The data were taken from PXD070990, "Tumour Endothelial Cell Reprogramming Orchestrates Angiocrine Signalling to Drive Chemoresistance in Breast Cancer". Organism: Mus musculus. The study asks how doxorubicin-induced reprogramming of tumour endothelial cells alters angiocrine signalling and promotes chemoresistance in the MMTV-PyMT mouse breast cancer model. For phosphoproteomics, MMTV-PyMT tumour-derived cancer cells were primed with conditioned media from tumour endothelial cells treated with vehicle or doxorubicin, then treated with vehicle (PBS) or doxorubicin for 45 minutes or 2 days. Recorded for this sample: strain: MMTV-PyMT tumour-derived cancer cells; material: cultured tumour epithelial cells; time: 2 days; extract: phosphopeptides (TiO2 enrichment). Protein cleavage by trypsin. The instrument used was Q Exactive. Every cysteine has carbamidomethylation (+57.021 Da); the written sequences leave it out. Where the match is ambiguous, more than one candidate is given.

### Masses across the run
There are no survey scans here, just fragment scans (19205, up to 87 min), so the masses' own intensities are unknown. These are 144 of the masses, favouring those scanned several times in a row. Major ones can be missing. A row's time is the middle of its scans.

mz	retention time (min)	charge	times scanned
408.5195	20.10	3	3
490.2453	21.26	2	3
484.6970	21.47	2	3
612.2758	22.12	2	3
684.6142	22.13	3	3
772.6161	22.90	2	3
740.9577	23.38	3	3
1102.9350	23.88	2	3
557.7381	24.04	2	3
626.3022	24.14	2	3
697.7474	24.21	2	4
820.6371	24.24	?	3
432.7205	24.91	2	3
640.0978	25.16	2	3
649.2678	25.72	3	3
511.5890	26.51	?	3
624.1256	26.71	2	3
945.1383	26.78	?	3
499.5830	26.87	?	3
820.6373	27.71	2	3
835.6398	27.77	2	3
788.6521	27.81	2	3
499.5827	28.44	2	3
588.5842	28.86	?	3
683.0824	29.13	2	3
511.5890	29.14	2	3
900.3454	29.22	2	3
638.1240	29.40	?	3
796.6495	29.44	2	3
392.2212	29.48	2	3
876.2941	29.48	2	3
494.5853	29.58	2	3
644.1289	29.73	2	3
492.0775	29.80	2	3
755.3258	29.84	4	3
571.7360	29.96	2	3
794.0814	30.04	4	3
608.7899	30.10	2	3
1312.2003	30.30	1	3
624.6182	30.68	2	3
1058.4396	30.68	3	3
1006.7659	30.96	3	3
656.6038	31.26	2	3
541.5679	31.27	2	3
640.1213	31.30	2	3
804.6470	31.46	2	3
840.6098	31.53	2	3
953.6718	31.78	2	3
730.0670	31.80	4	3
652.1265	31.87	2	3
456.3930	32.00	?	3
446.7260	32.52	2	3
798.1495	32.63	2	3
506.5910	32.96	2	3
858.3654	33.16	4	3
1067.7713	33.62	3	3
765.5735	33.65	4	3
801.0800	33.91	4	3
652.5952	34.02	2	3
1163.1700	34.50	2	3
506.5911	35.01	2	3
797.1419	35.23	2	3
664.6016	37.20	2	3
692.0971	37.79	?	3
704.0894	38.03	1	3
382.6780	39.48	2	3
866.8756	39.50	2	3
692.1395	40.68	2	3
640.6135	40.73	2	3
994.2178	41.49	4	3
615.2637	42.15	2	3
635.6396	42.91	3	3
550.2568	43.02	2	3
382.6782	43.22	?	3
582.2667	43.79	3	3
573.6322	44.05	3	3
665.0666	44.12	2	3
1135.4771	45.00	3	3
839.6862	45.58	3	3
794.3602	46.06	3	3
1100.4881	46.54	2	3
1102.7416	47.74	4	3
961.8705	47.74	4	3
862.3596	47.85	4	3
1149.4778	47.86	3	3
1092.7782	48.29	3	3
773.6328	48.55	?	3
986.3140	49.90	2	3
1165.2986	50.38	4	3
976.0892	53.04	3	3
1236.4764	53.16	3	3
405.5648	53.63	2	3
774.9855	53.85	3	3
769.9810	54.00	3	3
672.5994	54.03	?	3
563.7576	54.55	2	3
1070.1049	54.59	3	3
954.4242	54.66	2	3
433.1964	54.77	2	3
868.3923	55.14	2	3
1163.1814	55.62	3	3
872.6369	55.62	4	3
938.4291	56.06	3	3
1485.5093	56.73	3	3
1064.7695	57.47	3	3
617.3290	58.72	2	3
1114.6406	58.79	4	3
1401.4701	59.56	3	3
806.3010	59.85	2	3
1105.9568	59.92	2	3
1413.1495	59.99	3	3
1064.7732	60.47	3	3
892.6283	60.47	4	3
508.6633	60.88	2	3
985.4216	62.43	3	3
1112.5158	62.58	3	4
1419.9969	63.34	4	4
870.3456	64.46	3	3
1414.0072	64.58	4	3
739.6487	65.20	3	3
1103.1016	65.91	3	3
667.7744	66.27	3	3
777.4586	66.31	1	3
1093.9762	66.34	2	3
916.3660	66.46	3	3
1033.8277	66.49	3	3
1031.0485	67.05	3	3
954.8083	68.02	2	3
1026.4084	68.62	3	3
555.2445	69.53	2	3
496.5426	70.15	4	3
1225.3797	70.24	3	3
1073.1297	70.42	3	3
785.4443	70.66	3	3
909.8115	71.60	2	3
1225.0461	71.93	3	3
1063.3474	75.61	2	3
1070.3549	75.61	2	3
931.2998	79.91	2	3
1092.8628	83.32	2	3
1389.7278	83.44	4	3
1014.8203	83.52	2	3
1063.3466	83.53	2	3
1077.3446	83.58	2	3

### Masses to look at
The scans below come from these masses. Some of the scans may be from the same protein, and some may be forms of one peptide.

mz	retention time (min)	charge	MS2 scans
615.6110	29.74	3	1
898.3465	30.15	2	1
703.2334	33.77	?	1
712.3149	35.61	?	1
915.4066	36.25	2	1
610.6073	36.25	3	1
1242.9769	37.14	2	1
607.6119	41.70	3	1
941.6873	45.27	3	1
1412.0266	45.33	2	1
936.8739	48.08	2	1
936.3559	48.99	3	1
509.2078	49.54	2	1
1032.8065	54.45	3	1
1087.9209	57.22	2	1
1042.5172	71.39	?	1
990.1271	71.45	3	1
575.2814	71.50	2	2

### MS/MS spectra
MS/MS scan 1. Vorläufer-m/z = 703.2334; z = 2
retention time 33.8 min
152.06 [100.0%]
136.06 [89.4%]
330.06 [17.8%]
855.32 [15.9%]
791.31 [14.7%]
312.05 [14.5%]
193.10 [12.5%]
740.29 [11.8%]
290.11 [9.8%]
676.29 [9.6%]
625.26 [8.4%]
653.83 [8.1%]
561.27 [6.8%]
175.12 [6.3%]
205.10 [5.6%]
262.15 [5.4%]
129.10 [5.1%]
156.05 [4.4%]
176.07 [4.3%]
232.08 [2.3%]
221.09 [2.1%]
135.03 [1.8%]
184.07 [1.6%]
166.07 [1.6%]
Fragment matches: y1 175.12, a2 193.10, b2 221.09, y2 262.15, b3-H3PO4 290.11, y5 625.26, y6-CH4SO 676.29, y6 740.29, y7-CH4SO 791.31, y7 855.32
Proposed sequence: GYS(ph)YDDSM(ox)ESR
Probability: 0.80
Other candidates: GYSY(ph)DDSM(ox)ESR, probability 0.20
Localization is not certain.
Protein: Pre-mRNA-splicing factor CWC22 homolog (Cwc22, Q8C5N3)

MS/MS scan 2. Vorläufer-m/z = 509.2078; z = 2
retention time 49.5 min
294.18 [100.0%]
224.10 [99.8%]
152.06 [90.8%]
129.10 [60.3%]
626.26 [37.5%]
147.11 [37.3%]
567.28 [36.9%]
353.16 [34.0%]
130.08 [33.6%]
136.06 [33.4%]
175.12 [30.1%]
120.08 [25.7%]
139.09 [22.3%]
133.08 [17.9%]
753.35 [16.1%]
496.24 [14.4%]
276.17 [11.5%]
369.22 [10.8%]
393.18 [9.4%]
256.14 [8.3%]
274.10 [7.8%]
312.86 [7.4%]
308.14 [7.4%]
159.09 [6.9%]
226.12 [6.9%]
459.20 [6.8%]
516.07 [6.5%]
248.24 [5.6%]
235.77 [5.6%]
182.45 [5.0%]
Fragment matches: imm(F) 120.08, y1-H2O 129.10, y1 147.11, imm(W) 159.09, internal ASD 274.10, y2-H2O 276.17, y2 294.18, b3-H3PO4 353.16, y4 496.24, y5 567.28, b6-H3PO4 626.26, y6 753.35
Proposed sequence: S(ph)PWASDFK
Probability: 0.99
Protein: Microtubule-associated protein 1A (Map1a, Q9QYR6)

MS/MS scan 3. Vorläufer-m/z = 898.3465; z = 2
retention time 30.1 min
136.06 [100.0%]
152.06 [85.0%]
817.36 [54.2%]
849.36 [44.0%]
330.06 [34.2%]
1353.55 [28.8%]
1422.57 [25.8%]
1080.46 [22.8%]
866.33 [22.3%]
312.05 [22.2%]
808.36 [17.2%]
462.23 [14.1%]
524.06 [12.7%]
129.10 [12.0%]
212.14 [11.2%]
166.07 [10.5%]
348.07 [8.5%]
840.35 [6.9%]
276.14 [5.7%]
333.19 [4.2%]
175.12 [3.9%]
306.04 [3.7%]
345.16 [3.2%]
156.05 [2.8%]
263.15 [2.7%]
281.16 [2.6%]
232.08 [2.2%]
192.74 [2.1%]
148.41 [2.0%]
Fragment matches: y1 175.12, b2-CH4SO 212.14, b2 276.14, y3 333.19, b3-H3PO4 345.16, y4 462.23, p-H3PO4++ 849.36, y7 866.33, y9 1080.46, y12 1353.55, y13-H3PO4 1422.57
Proposed sequence: KM(ox)S(ph)GTDLTECDEASR
Probability: 0.95
Protein: Regulator of G-protein signaling 3 (Rgs3, Q9DC04)

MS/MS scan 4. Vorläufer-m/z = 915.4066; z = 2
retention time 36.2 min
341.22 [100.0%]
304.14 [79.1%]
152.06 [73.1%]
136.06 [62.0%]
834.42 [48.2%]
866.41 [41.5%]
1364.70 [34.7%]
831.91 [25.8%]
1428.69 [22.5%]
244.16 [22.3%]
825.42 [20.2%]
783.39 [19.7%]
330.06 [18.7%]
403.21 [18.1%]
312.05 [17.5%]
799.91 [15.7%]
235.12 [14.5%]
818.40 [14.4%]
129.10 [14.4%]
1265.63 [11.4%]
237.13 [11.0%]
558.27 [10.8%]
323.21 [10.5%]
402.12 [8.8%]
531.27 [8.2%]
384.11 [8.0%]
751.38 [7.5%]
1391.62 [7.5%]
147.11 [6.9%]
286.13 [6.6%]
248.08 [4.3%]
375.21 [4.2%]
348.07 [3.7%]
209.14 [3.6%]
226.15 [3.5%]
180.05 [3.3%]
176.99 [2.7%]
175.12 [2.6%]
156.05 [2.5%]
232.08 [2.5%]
Fragment matches: y1-H2O 129.10, y1 147.11, internal HV-CO 209.14, y2-H2O 226.15, internal PH 235.12, internal HV 237.13, y2 244.16, b3-H3PO4 304.14, y3-H2O 323.21, y3 341.22, b3-H2O 384.11, b3 402.12, b4-H3PO4 403.21, b5-H3PO4 531.27, y5 558.27, y7-NH3 751.38, y14++ 783.39, y15-CH4SO++ 799.91, y8 825.42, y15++ 831.91, p-H3PO4++ 866.41, y12-CH4SO 1265.63, y13-CH4SO 1364.70, b13-H3PO4 1391.62, y13 1428.69
Proposed sequence: S(ph)PHVQTM(ox)QGPLGCPPK
Probability: 0.99
Protein: Plectin (Plec, Q9QXS1)

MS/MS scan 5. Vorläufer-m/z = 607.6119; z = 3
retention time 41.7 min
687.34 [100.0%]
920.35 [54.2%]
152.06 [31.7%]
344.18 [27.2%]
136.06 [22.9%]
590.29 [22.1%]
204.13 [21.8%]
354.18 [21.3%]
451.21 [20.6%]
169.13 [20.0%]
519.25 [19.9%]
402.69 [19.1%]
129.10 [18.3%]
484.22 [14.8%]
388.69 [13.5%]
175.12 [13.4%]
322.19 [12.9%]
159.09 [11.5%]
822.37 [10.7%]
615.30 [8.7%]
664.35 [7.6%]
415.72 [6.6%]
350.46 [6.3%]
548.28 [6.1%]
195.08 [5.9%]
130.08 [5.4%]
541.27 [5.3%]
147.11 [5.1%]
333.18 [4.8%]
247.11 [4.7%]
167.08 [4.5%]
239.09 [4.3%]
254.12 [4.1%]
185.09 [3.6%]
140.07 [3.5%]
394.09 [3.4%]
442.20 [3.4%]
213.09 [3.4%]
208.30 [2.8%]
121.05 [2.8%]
Fragment matches: y1-H2O 129.10, y1-NH3 130.08, y1 147.11, imm(W) 159.09, y2 204.13, b2-H2O 213.09, y3 333.18, y6++ 344.18, internal PAWE 484.22, y4 519.25, internal PTRGE 541.27, y5 590.29, y6 687.34, b8-H2O 920.35
Proposed sequence: ETS(ph)PTRGEPVPAWEGK
Probability: 0.70
Other candidates: ET(ph)SPTRGEPVPAWEGK, probability 0.15
Localization is not certain.
Protein: Microtubule-associated protein 1A (Map1a, Q9QYR6)

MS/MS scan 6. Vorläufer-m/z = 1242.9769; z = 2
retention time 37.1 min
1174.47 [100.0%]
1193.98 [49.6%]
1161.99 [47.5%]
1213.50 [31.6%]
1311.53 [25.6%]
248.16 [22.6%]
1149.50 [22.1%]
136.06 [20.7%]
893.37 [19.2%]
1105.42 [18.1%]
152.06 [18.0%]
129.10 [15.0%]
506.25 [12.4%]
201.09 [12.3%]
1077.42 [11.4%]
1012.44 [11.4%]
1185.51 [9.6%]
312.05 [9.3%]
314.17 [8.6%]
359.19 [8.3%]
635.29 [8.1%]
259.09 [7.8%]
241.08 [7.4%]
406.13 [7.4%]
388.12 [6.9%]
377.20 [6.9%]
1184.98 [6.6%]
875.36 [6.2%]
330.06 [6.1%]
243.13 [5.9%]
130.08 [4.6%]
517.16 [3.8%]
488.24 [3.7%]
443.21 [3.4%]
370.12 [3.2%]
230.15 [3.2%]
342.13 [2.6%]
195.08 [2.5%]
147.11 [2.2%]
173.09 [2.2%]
Fragment matches: y1-H2O 129.10, y1-NH3 130.08, y1 147.11, a2 173.09, b2 201.09, y2-H2O 230.15, internal EE-H2O 241.08, internal EL 243.13, y2 248.16, internal EE 259.09, b3 314.17, y3-H2O 359.19, y3 377.20, internal EEM(ox)-H2O 388.12, internal EEM(ox) 406.13, b4 443.21, y4-H2O 488.24, y4 506.25, y5 635.29, y7-H2O 875.36, y7 893.37, b9-CH4SO 1012.44, y9-H3PO4 1077.42, b10-CH4SO 1149.50, y10-H3PO4 1174.47, a10 1185.51, p-H3PO4++ 1193.98, b10 1213.50, y11-H3PO4 1311.53
Proposed sequence: AELEEM(ox)EEVHPS(ph)DEEEEETK
Probability: 0.99
Protein: Microtubule-associated protein 1A (Map1a, Q9QYR6)

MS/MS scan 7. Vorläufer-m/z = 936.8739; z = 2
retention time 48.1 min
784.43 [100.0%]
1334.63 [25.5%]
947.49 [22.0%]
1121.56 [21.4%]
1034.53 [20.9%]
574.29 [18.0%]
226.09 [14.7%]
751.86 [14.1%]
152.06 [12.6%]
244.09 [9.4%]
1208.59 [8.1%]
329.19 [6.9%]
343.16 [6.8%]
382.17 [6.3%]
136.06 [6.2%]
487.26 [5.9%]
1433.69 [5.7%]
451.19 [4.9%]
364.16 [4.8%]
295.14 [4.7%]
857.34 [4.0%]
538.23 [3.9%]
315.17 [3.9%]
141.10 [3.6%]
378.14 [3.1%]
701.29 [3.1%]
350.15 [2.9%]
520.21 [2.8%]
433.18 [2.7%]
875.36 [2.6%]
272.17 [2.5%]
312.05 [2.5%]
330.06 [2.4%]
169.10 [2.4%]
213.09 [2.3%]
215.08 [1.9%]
Fragment matches: b3-H3PO4 244.09, y2 272.17, y3 329.19, b4-H3PO4 343.16, y5 487.26, y6 574.29, y8 784.43, y9 947.49, y10 1034.53, y11 1121.56, y12 1208.59, y14-H3PO4 1334.63, y15-H3PO4 1433.69
Proposed sequence: SS(ph)SVGS(ph)SSSYPISSAGPR
Probability: 0.35
Other candidates: SSS(ph)VGS(ph)SSSYPISSAGPR, probability 0.30; S(ph)SSVGS(ph)SSSYPISSAGPR, probability 0.25
Localization is not certain.
Protein: Plectin (Plec, Q9QXS1)

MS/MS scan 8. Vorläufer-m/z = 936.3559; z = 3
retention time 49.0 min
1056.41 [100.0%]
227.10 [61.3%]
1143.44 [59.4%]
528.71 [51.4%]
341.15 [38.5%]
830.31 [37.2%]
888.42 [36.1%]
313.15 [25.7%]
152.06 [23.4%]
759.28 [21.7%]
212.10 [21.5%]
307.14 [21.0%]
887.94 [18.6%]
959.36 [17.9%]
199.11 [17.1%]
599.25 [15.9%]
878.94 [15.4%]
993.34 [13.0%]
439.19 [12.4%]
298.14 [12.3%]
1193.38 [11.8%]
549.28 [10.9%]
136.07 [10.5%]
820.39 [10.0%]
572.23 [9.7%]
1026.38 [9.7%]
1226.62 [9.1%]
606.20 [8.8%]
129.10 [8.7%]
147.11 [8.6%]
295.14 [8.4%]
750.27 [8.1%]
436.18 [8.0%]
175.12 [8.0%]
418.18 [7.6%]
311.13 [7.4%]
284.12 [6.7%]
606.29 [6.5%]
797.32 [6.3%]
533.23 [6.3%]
Fragment matches: y1-H2O 129.10, y1 147.11, internal PE-CO 199.11, b3 212.10, internal PE 227.10, internal GPE 284.12, internal PEA 298.14, y2 307.14, a4 313.15, b4 341.15, y3-H2O 418.18, y3 436.18, y8++ 528.71, y9++ 572.23, y4 599.25, b7 606.29, internal PEACYE 750.27, y5 759.28, y6 830.31, y7 959.36, y8 1056.41, y9 1143.44
Proposed sequence: GGPEPPASSEMDDNS(ph)LSPEACYECK
Probability: 0.35
Other candidates: GGPEPPASS(ph)EMDDNSLSPEACYECK, probability 0.30; GGPEPPAS(ph)SEMDDNSLSPEACYECK, probability 0.30
Localization is not certain.
Protein: Fibrillin-1 (Fbn1, Q61554)

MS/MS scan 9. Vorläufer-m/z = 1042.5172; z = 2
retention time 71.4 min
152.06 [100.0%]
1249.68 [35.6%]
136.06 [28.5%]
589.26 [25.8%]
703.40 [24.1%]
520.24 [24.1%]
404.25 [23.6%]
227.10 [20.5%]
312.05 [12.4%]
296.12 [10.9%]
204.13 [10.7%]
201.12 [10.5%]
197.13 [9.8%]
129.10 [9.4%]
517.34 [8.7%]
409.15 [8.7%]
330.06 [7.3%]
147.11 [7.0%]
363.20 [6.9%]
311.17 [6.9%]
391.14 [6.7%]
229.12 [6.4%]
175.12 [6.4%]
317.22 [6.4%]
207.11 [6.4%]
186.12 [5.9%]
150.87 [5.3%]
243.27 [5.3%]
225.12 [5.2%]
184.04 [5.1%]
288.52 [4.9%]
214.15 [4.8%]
Fragment matches: y1-H2O 129.10, y1 147.11, y2-H2O 186.12, y2 204.13, a2 214.15, b2-NH3 225.12, b3-H3PO4 311.17, y3 317.22, b3-H2O 391.14, y4 404.25, b3 409.15, y5 517.34, y7 703.40, y12 1249.68
Proposed sequence: QLS(ph)PESLGTLQFGELSLGK
Probability: 0.85
Protein: Microtubule-associated protein 1A (Map1a, Q9QYR6)

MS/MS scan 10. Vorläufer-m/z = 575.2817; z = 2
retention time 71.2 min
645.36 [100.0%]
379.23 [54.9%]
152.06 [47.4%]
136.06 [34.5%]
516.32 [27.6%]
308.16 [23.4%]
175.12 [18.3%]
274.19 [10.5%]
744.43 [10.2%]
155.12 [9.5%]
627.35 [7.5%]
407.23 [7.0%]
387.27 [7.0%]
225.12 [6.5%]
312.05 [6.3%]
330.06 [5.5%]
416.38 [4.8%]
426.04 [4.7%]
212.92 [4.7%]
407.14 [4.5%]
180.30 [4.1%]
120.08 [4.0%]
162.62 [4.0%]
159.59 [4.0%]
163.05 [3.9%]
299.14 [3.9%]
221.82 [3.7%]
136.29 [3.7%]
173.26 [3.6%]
Fragment matches: y1 175.12, b2 225.12, y2 274.19, b3-H3PO4 308.16, y3 387.27, b4-H3PO4 407.23, y4 516.32, y5-H2O 627.35, y5 645.36, y6 744.43
Proposed sequence: (pyro)-QIT(ph)VEELVR
Probability: 0.99
Protein: Plectin (Plec, Q9QXS1)

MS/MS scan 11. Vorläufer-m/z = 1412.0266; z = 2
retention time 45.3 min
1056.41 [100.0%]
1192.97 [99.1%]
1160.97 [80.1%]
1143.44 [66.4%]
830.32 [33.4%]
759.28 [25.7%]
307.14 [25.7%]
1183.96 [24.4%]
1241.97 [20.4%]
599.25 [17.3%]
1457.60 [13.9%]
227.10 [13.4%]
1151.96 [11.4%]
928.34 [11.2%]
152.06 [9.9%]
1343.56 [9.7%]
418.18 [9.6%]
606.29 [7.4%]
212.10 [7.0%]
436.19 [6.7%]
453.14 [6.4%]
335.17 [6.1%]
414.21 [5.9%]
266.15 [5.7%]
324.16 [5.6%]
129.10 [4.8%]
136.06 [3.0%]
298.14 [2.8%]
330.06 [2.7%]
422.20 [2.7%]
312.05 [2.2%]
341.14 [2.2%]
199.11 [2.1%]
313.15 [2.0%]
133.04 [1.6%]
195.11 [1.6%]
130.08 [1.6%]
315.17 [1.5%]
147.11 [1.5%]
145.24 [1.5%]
Fragment matches: y1-H2O 129.10, y1-NH3 130.08, imm(C(cam)) 133.04, y1 147.11, internal PP 195.11, internal PE-CO 199.11, b3 212.10, internal PE 227.10, internal PPA 266.15, internal PEA 298.14, y2 307.14, a4 313.15, internal NSL 315.17, internal PEP 324.16, b4 341.14, y3-H2O 418.18, y3 436.19, internal CYE 453.14, y4 599.25, b7 606.29, y5 759.28, y6 830.32, y8 1056.41, y9 1143.44, y21-H3PO4++ 1192.97, y11 1343.56, y12 1457.60
Proposed sequence: GGPEPPASS(ph)EM(ox)DDNSLSPEACYECK
Probability: 0.55
Other candidates: GGPEPPAS(ph)SEM(ox)DDNSLSPEACYECK, probability 0.45
Localization is not certain.
Protein: Fibrillin-1 (Fbn1, Q61554)

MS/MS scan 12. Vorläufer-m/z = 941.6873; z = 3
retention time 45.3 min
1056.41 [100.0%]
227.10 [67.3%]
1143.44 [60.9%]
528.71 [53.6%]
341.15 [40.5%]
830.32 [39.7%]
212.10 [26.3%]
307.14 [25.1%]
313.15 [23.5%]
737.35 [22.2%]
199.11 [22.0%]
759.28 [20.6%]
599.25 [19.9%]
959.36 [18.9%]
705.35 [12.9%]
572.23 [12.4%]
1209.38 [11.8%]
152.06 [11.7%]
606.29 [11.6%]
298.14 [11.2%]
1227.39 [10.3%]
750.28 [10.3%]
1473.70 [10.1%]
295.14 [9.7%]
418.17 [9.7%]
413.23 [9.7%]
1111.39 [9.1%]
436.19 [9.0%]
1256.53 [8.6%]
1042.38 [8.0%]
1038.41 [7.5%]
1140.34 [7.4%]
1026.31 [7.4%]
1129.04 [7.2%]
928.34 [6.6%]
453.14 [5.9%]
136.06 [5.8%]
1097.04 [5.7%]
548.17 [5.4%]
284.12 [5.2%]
Fragment matches: internal PE-CO 199.11, b3 212.10, internal PE 227.10, internal GPE 284.12, internal PEA 298.14, y2 307.14, a4 313.15, b4 341.15, y3-H2O 418.17, y3 436.19, internal CYE 453.14, y8++ 528.71, y9++ 572.23, y4 599.25, b7 606.29, internal PEACYE 750.28, y5 759.28, y6 830.32, y7 959.36, y9 1143.44, y10 1256.53
Proposed sequence: GGPEPPASSEM(ox)DDNS(ph)LSPEACYECK
Probability: 0.35
Other candidates: GGPEPPASS(ph)EM(ox)DDNSLSPEACYECK, probability 0.35; GGPEPPAS(ph)SEM(ox)DDNSLSPEACYECK, probability 0.30
Localization is not certain.
Protein: Fibrillin-1 (Fbn1, Q61554)

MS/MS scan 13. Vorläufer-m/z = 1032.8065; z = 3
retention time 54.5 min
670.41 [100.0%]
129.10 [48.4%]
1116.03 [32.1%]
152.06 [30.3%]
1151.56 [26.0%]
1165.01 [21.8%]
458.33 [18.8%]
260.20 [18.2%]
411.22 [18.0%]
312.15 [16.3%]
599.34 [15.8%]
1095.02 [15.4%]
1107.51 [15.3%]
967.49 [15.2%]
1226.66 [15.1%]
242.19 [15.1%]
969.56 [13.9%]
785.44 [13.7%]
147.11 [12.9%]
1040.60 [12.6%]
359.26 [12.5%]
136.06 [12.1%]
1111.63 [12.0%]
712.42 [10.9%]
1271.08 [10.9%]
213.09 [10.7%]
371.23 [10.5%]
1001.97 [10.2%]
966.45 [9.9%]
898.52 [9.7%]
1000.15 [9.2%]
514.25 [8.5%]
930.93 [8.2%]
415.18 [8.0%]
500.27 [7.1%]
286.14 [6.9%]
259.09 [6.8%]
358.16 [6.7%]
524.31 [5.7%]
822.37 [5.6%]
Fragment matches: y1-H2O 129.10, y1 147.11, internal DP 213.09, b2 242.19, internal EE 259.09, y2 260.20, internal PDV 312.15, internal EEV 358.16, y3 359.26, b3 371.23, internal PDVV 411.22, y4 458.33, b4 500.27, internal PDVVI 524.31, b5 599.34, y6 670.41, b6 712.42, y7 785.44, y8 898.52, y9 969.56, p-H3PO4+++ 1000.15, y10 1040.60, b20-H3PO4++ 1107.51, y11 1111.63, b21-H3PO4++ 1165.01, y12 1226.66
Proposed sequence: IKEEVLS(ph)ES(ph)ETEAHQDAAALDPDVVIK
Probability: 0.50
Other candidates: IKEEVLS(ph)ESET(ph)EAHQDAAALDPDVVIK, probability 0.25; IKEEVLSES(ph)ET(ph)EAHQDAAALDPDVVIK, probability 0.20
Localization is not certain.
Protein: Anaphase-promoting complex subunit 4 (Anapc4, Q91W96)

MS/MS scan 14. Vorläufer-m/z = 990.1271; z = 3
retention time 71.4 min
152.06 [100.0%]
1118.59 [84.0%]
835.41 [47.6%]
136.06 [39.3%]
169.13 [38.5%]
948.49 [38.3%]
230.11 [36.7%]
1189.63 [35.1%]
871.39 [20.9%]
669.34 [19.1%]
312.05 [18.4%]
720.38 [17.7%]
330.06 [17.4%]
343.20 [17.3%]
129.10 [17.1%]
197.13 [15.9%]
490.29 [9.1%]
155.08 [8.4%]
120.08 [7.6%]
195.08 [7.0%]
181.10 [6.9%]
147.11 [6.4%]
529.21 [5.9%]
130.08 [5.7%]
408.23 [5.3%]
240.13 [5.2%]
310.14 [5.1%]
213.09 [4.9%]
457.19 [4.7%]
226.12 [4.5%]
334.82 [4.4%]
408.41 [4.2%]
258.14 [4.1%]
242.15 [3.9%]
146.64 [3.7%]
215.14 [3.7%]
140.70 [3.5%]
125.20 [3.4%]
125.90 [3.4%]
Fragment matches: y1-H2O 129.10, y1-NH3 130.08, y1 147.11, internal GP 155.08, internal PV-CO 169.13, internal PV 197.13, b2-NH3 213.09, internal TL 215.14, b2 230.11, internal QL 242.15, y2-H2O 258.14, b3 343.20, internal PTEE 457.19, y4 490.29, b6-H3PO4 669.34, y6 720.38, y7 835.41, b8-H3PO4 871.39, y8 948.49, y10 1118.59, y11 1189.63
Proposed sequence: TQLAS(ph)WSDPTEETGPVAGILDTETLEK
Probability: 0.45
Other candidates: TQLASWS(ph)DPTEETGPVAGILDTETLEK, probability 0.25; TQLASWSDPTEET(ph)GPVAGILDTETLEK, probability 0.10; TQLASWSDPT(ph)EETGPVAGILDTETLEK, probability 0.05
Localization is not certain.
Protein: Plectin (Plec, Q9QXS1)

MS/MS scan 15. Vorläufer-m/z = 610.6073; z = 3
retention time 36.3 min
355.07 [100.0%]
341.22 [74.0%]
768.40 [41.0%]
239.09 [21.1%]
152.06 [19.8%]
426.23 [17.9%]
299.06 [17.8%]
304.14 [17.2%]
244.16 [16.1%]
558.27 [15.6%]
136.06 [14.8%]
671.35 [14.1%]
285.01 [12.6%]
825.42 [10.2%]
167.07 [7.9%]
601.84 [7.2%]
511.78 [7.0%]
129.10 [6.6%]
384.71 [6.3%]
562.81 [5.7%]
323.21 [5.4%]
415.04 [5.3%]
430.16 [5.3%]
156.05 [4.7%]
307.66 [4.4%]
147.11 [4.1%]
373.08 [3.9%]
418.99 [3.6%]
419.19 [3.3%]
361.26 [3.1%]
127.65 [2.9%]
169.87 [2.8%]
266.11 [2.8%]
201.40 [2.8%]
Same neutral mass as scan 4, at another charge and at about the same time. The peaks in common include scan 4's y1, y2, y3, y5 and y8.
Fragment matches: y1-H2O 129.10, y1 147.11, y2 244.16, b3-H3PO4 304.14, y3-H2O 323.21, y3 341.22, y7++ 384.71, b7-H2O++ 430.16, y5 558.27, y6 671.35, y7 768.40, y8 825.42
Proposed sequence: S(ph)PHVQTM(ox)QGPLGCPPK
Probability: 0.95
Other candidates: SPHVQT(ph)M(ox)QGPLGCPPK, probability 0.05
Localization is not certain.
Protein: Plectin (Plec, Q9QXS1)

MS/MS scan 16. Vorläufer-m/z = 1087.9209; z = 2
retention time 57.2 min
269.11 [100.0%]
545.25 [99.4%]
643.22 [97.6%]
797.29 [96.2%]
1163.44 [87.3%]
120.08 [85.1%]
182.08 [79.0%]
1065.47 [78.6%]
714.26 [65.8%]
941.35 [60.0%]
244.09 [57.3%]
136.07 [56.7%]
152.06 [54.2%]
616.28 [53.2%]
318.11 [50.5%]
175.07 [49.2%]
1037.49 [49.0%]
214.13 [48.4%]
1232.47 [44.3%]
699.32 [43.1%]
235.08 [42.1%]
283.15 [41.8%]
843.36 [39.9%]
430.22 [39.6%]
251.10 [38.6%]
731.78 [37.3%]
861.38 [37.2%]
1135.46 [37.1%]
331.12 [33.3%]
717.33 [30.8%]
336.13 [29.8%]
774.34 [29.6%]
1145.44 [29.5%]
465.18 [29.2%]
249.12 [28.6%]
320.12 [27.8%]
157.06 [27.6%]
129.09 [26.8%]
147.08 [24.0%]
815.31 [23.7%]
Fragment matches: imm(F) 120.08, internal SS-CO 147.08, internal SS-H2O 157.06, internal SS 175.07, y1 182.08, b2 214.13, y2-H2O 251.10, y2 269.11, b3-H3PO4 283.15, b4-H3PO4 430.22, b5-H3PO4 545.25, b6-H3PO4 616.28, b5 643.22, b6 714.26, b7-H3PO4 717.33, b8-H3PO4 774.34, b7-H2O 797.29, b9-H3PO4 861.38, b9-H2O 941.35, b11-H3PO4 1065.47, b11-H2O 1145.44, b11 1163.44, b12-H2O 1232.47
Proposed sequence: RGS(ph)FDATGSGFSM(ox)TFSSSSY
Probability: 0.99
Protein: Plectin (Plec, Q9QXS1)

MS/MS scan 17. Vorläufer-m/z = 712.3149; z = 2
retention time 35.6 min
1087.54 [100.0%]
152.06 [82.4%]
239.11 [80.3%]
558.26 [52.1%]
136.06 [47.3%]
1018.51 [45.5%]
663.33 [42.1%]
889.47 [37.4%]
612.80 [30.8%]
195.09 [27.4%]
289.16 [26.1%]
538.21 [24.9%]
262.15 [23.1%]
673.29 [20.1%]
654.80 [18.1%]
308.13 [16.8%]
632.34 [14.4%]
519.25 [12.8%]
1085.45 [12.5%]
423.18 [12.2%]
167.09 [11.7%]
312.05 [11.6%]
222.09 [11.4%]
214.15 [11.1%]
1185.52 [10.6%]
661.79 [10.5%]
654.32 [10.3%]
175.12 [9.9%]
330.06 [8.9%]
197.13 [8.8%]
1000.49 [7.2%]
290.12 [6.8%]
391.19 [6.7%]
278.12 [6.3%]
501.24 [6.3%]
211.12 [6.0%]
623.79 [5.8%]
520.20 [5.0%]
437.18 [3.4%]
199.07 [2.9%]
Fragment matches: y1 175.12, a2 211.12, b2 239.11, y2 262.15, b3-H3PO4 308.13, y3 391.19, b4-H3PO4 437.18, y4-H2O 501.24, y4 519.25, y11-H3PO4++ 612.80, y5 632.34, y11++ 661.79, p-H3PO4++ 663.33, y8 889.47, y9 1018.51, y10-H3PO4 1087.54, y10 1185.52
Proposed sequence: THS(ph)EGSLLQESR
Probability: 0.99
Protein: Regulator of G-protein signaling 3 (Rgs3, Q9DC04)

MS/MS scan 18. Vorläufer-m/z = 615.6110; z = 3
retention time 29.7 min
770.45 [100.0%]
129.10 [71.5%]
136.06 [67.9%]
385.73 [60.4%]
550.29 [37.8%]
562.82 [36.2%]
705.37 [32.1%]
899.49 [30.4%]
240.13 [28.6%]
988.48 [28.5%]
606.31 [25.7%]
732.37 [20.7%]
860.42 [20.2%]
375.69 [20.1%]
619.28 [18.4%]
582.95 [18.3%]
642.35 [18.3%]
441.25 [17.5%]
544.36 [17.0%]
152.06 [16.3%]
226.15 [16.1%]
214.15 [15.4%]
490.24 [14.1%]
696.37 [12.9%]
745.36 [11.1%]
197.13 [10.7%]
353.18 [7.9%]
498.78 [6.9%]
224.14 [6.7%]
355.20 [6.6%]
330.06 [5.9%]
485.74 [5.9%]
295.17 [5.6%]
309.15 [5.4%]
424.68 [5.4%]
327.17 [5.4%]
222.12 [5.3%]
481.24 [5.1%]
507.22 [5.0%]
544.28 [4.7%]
Fragment matches: y1-H2O 129.10, y6++ 353.18, y7-NH3++ 424.68
Proposed sequence: KM(ox)SGTDLTECDEASRK with an M+1 precursor
Probability: 0.60
Other candidates: PSHREGGSGCNWSSTPK with an M+1 precursor, probability 0.10
Another sequence also explains some of the peaks.
Protein: Regulator of G-protein signaling 3 (Rgs3, Q9DC04), if the peptide is right

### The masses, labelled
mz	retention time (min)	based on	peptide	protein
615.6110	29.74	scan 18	KM(ox)SGTDLTECDEASRK with an M+1 precursor (uncertain)	Rgs3, if the peptide is right
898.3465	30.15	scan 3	KM(ox)S(ph)GTDLTECDEASR	Rgs3
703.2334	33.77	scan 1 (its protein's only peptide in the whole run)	GYS(ph)YDDSM(ox)ESR (site uncertain)	Cwc22 (rests on one peptide)
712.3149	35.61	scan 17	THS(ph)EGSLLQESR	Rgs3
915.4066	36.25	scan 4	S(ph)PHVQTM(ox)QGPLGCPPK	Plec
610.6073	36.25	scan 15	S(ph)PHVQTM(ox)QGPLGCPPK (site uncertain)	Plec
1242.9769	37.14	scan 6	AELEEM(ox)EEVHPS(ph)DEEEEETK	Map1a
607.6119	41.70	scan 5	ETS(ph)PTRGEPVPAWEGK (site uncertain)	Map1a
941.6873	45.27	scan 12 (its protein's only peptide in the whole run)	GGPEPPASSEM(ox)DDNS(ph)LSPEACYECK (site uncertain)	Fbn1 (rests on one peptide)
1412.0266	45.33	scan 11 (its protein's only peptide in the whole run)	GGPEPPASS(ph)EM(ox)DDNSLSPEACYECK (site uncertain)	Fbn1 (rests on one peptide)
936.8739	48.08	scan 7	SS(ph)SVGS(ph)SSSYPISSAGPR (site uncertain)	Plec
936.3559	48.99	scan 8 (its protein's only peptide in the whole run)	GGPEPPASSEMDDNS(ph)LSPEACYECK (site uncertain)	Fbn1 (rests on one peptide)
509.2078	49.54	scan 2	S(ph)PWASDFK	Map1a
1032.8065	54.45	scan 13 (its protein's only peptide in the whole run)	IKEEVLS(ph)ES(ph)ETEAHQDAAALDPDVVIK (site uncertain)	Anapc4 (rests on one peptide)
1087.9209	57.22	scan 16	RGS(ph)FDATGSGFSM(ox)TFSSSSY	Plec
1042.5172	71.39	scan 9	QLS(ph)PESLGTLQFGELSLGK	Map1a
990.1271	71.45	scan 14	TQLAS(ph)WSDPTEETGPVAGILDTETLEK (site uncertain)	Plec
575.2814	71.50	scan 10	(pyro)-QIT(ph)VEELVR	Plec

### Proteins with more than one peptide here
- Scans 2, 5, 6 and 9: 4 peptides of Microtubule-associated protein 1A (Map1a, Q9QYR6). These scans cover residues 656-675, 1203-1221, 1632-1647 and 1720-1727 of its 2776 residues.
- Scans 3 and 17: 2 peptides of Regulator of G-protein signaling 3 (Rgs3, Q9DC04). These scans cover residues 710-721 and 774-788 of its 966 residues. Scan 18 may belong here too.
- Scans 4, 7, 10, 14, 15 and 16: 5 peptides of Plectin (Plec, Q9QXS1). These scans cover residues 114-129, 4035-4043, 4391-4435 and 4647-4666 of its 4691 residues.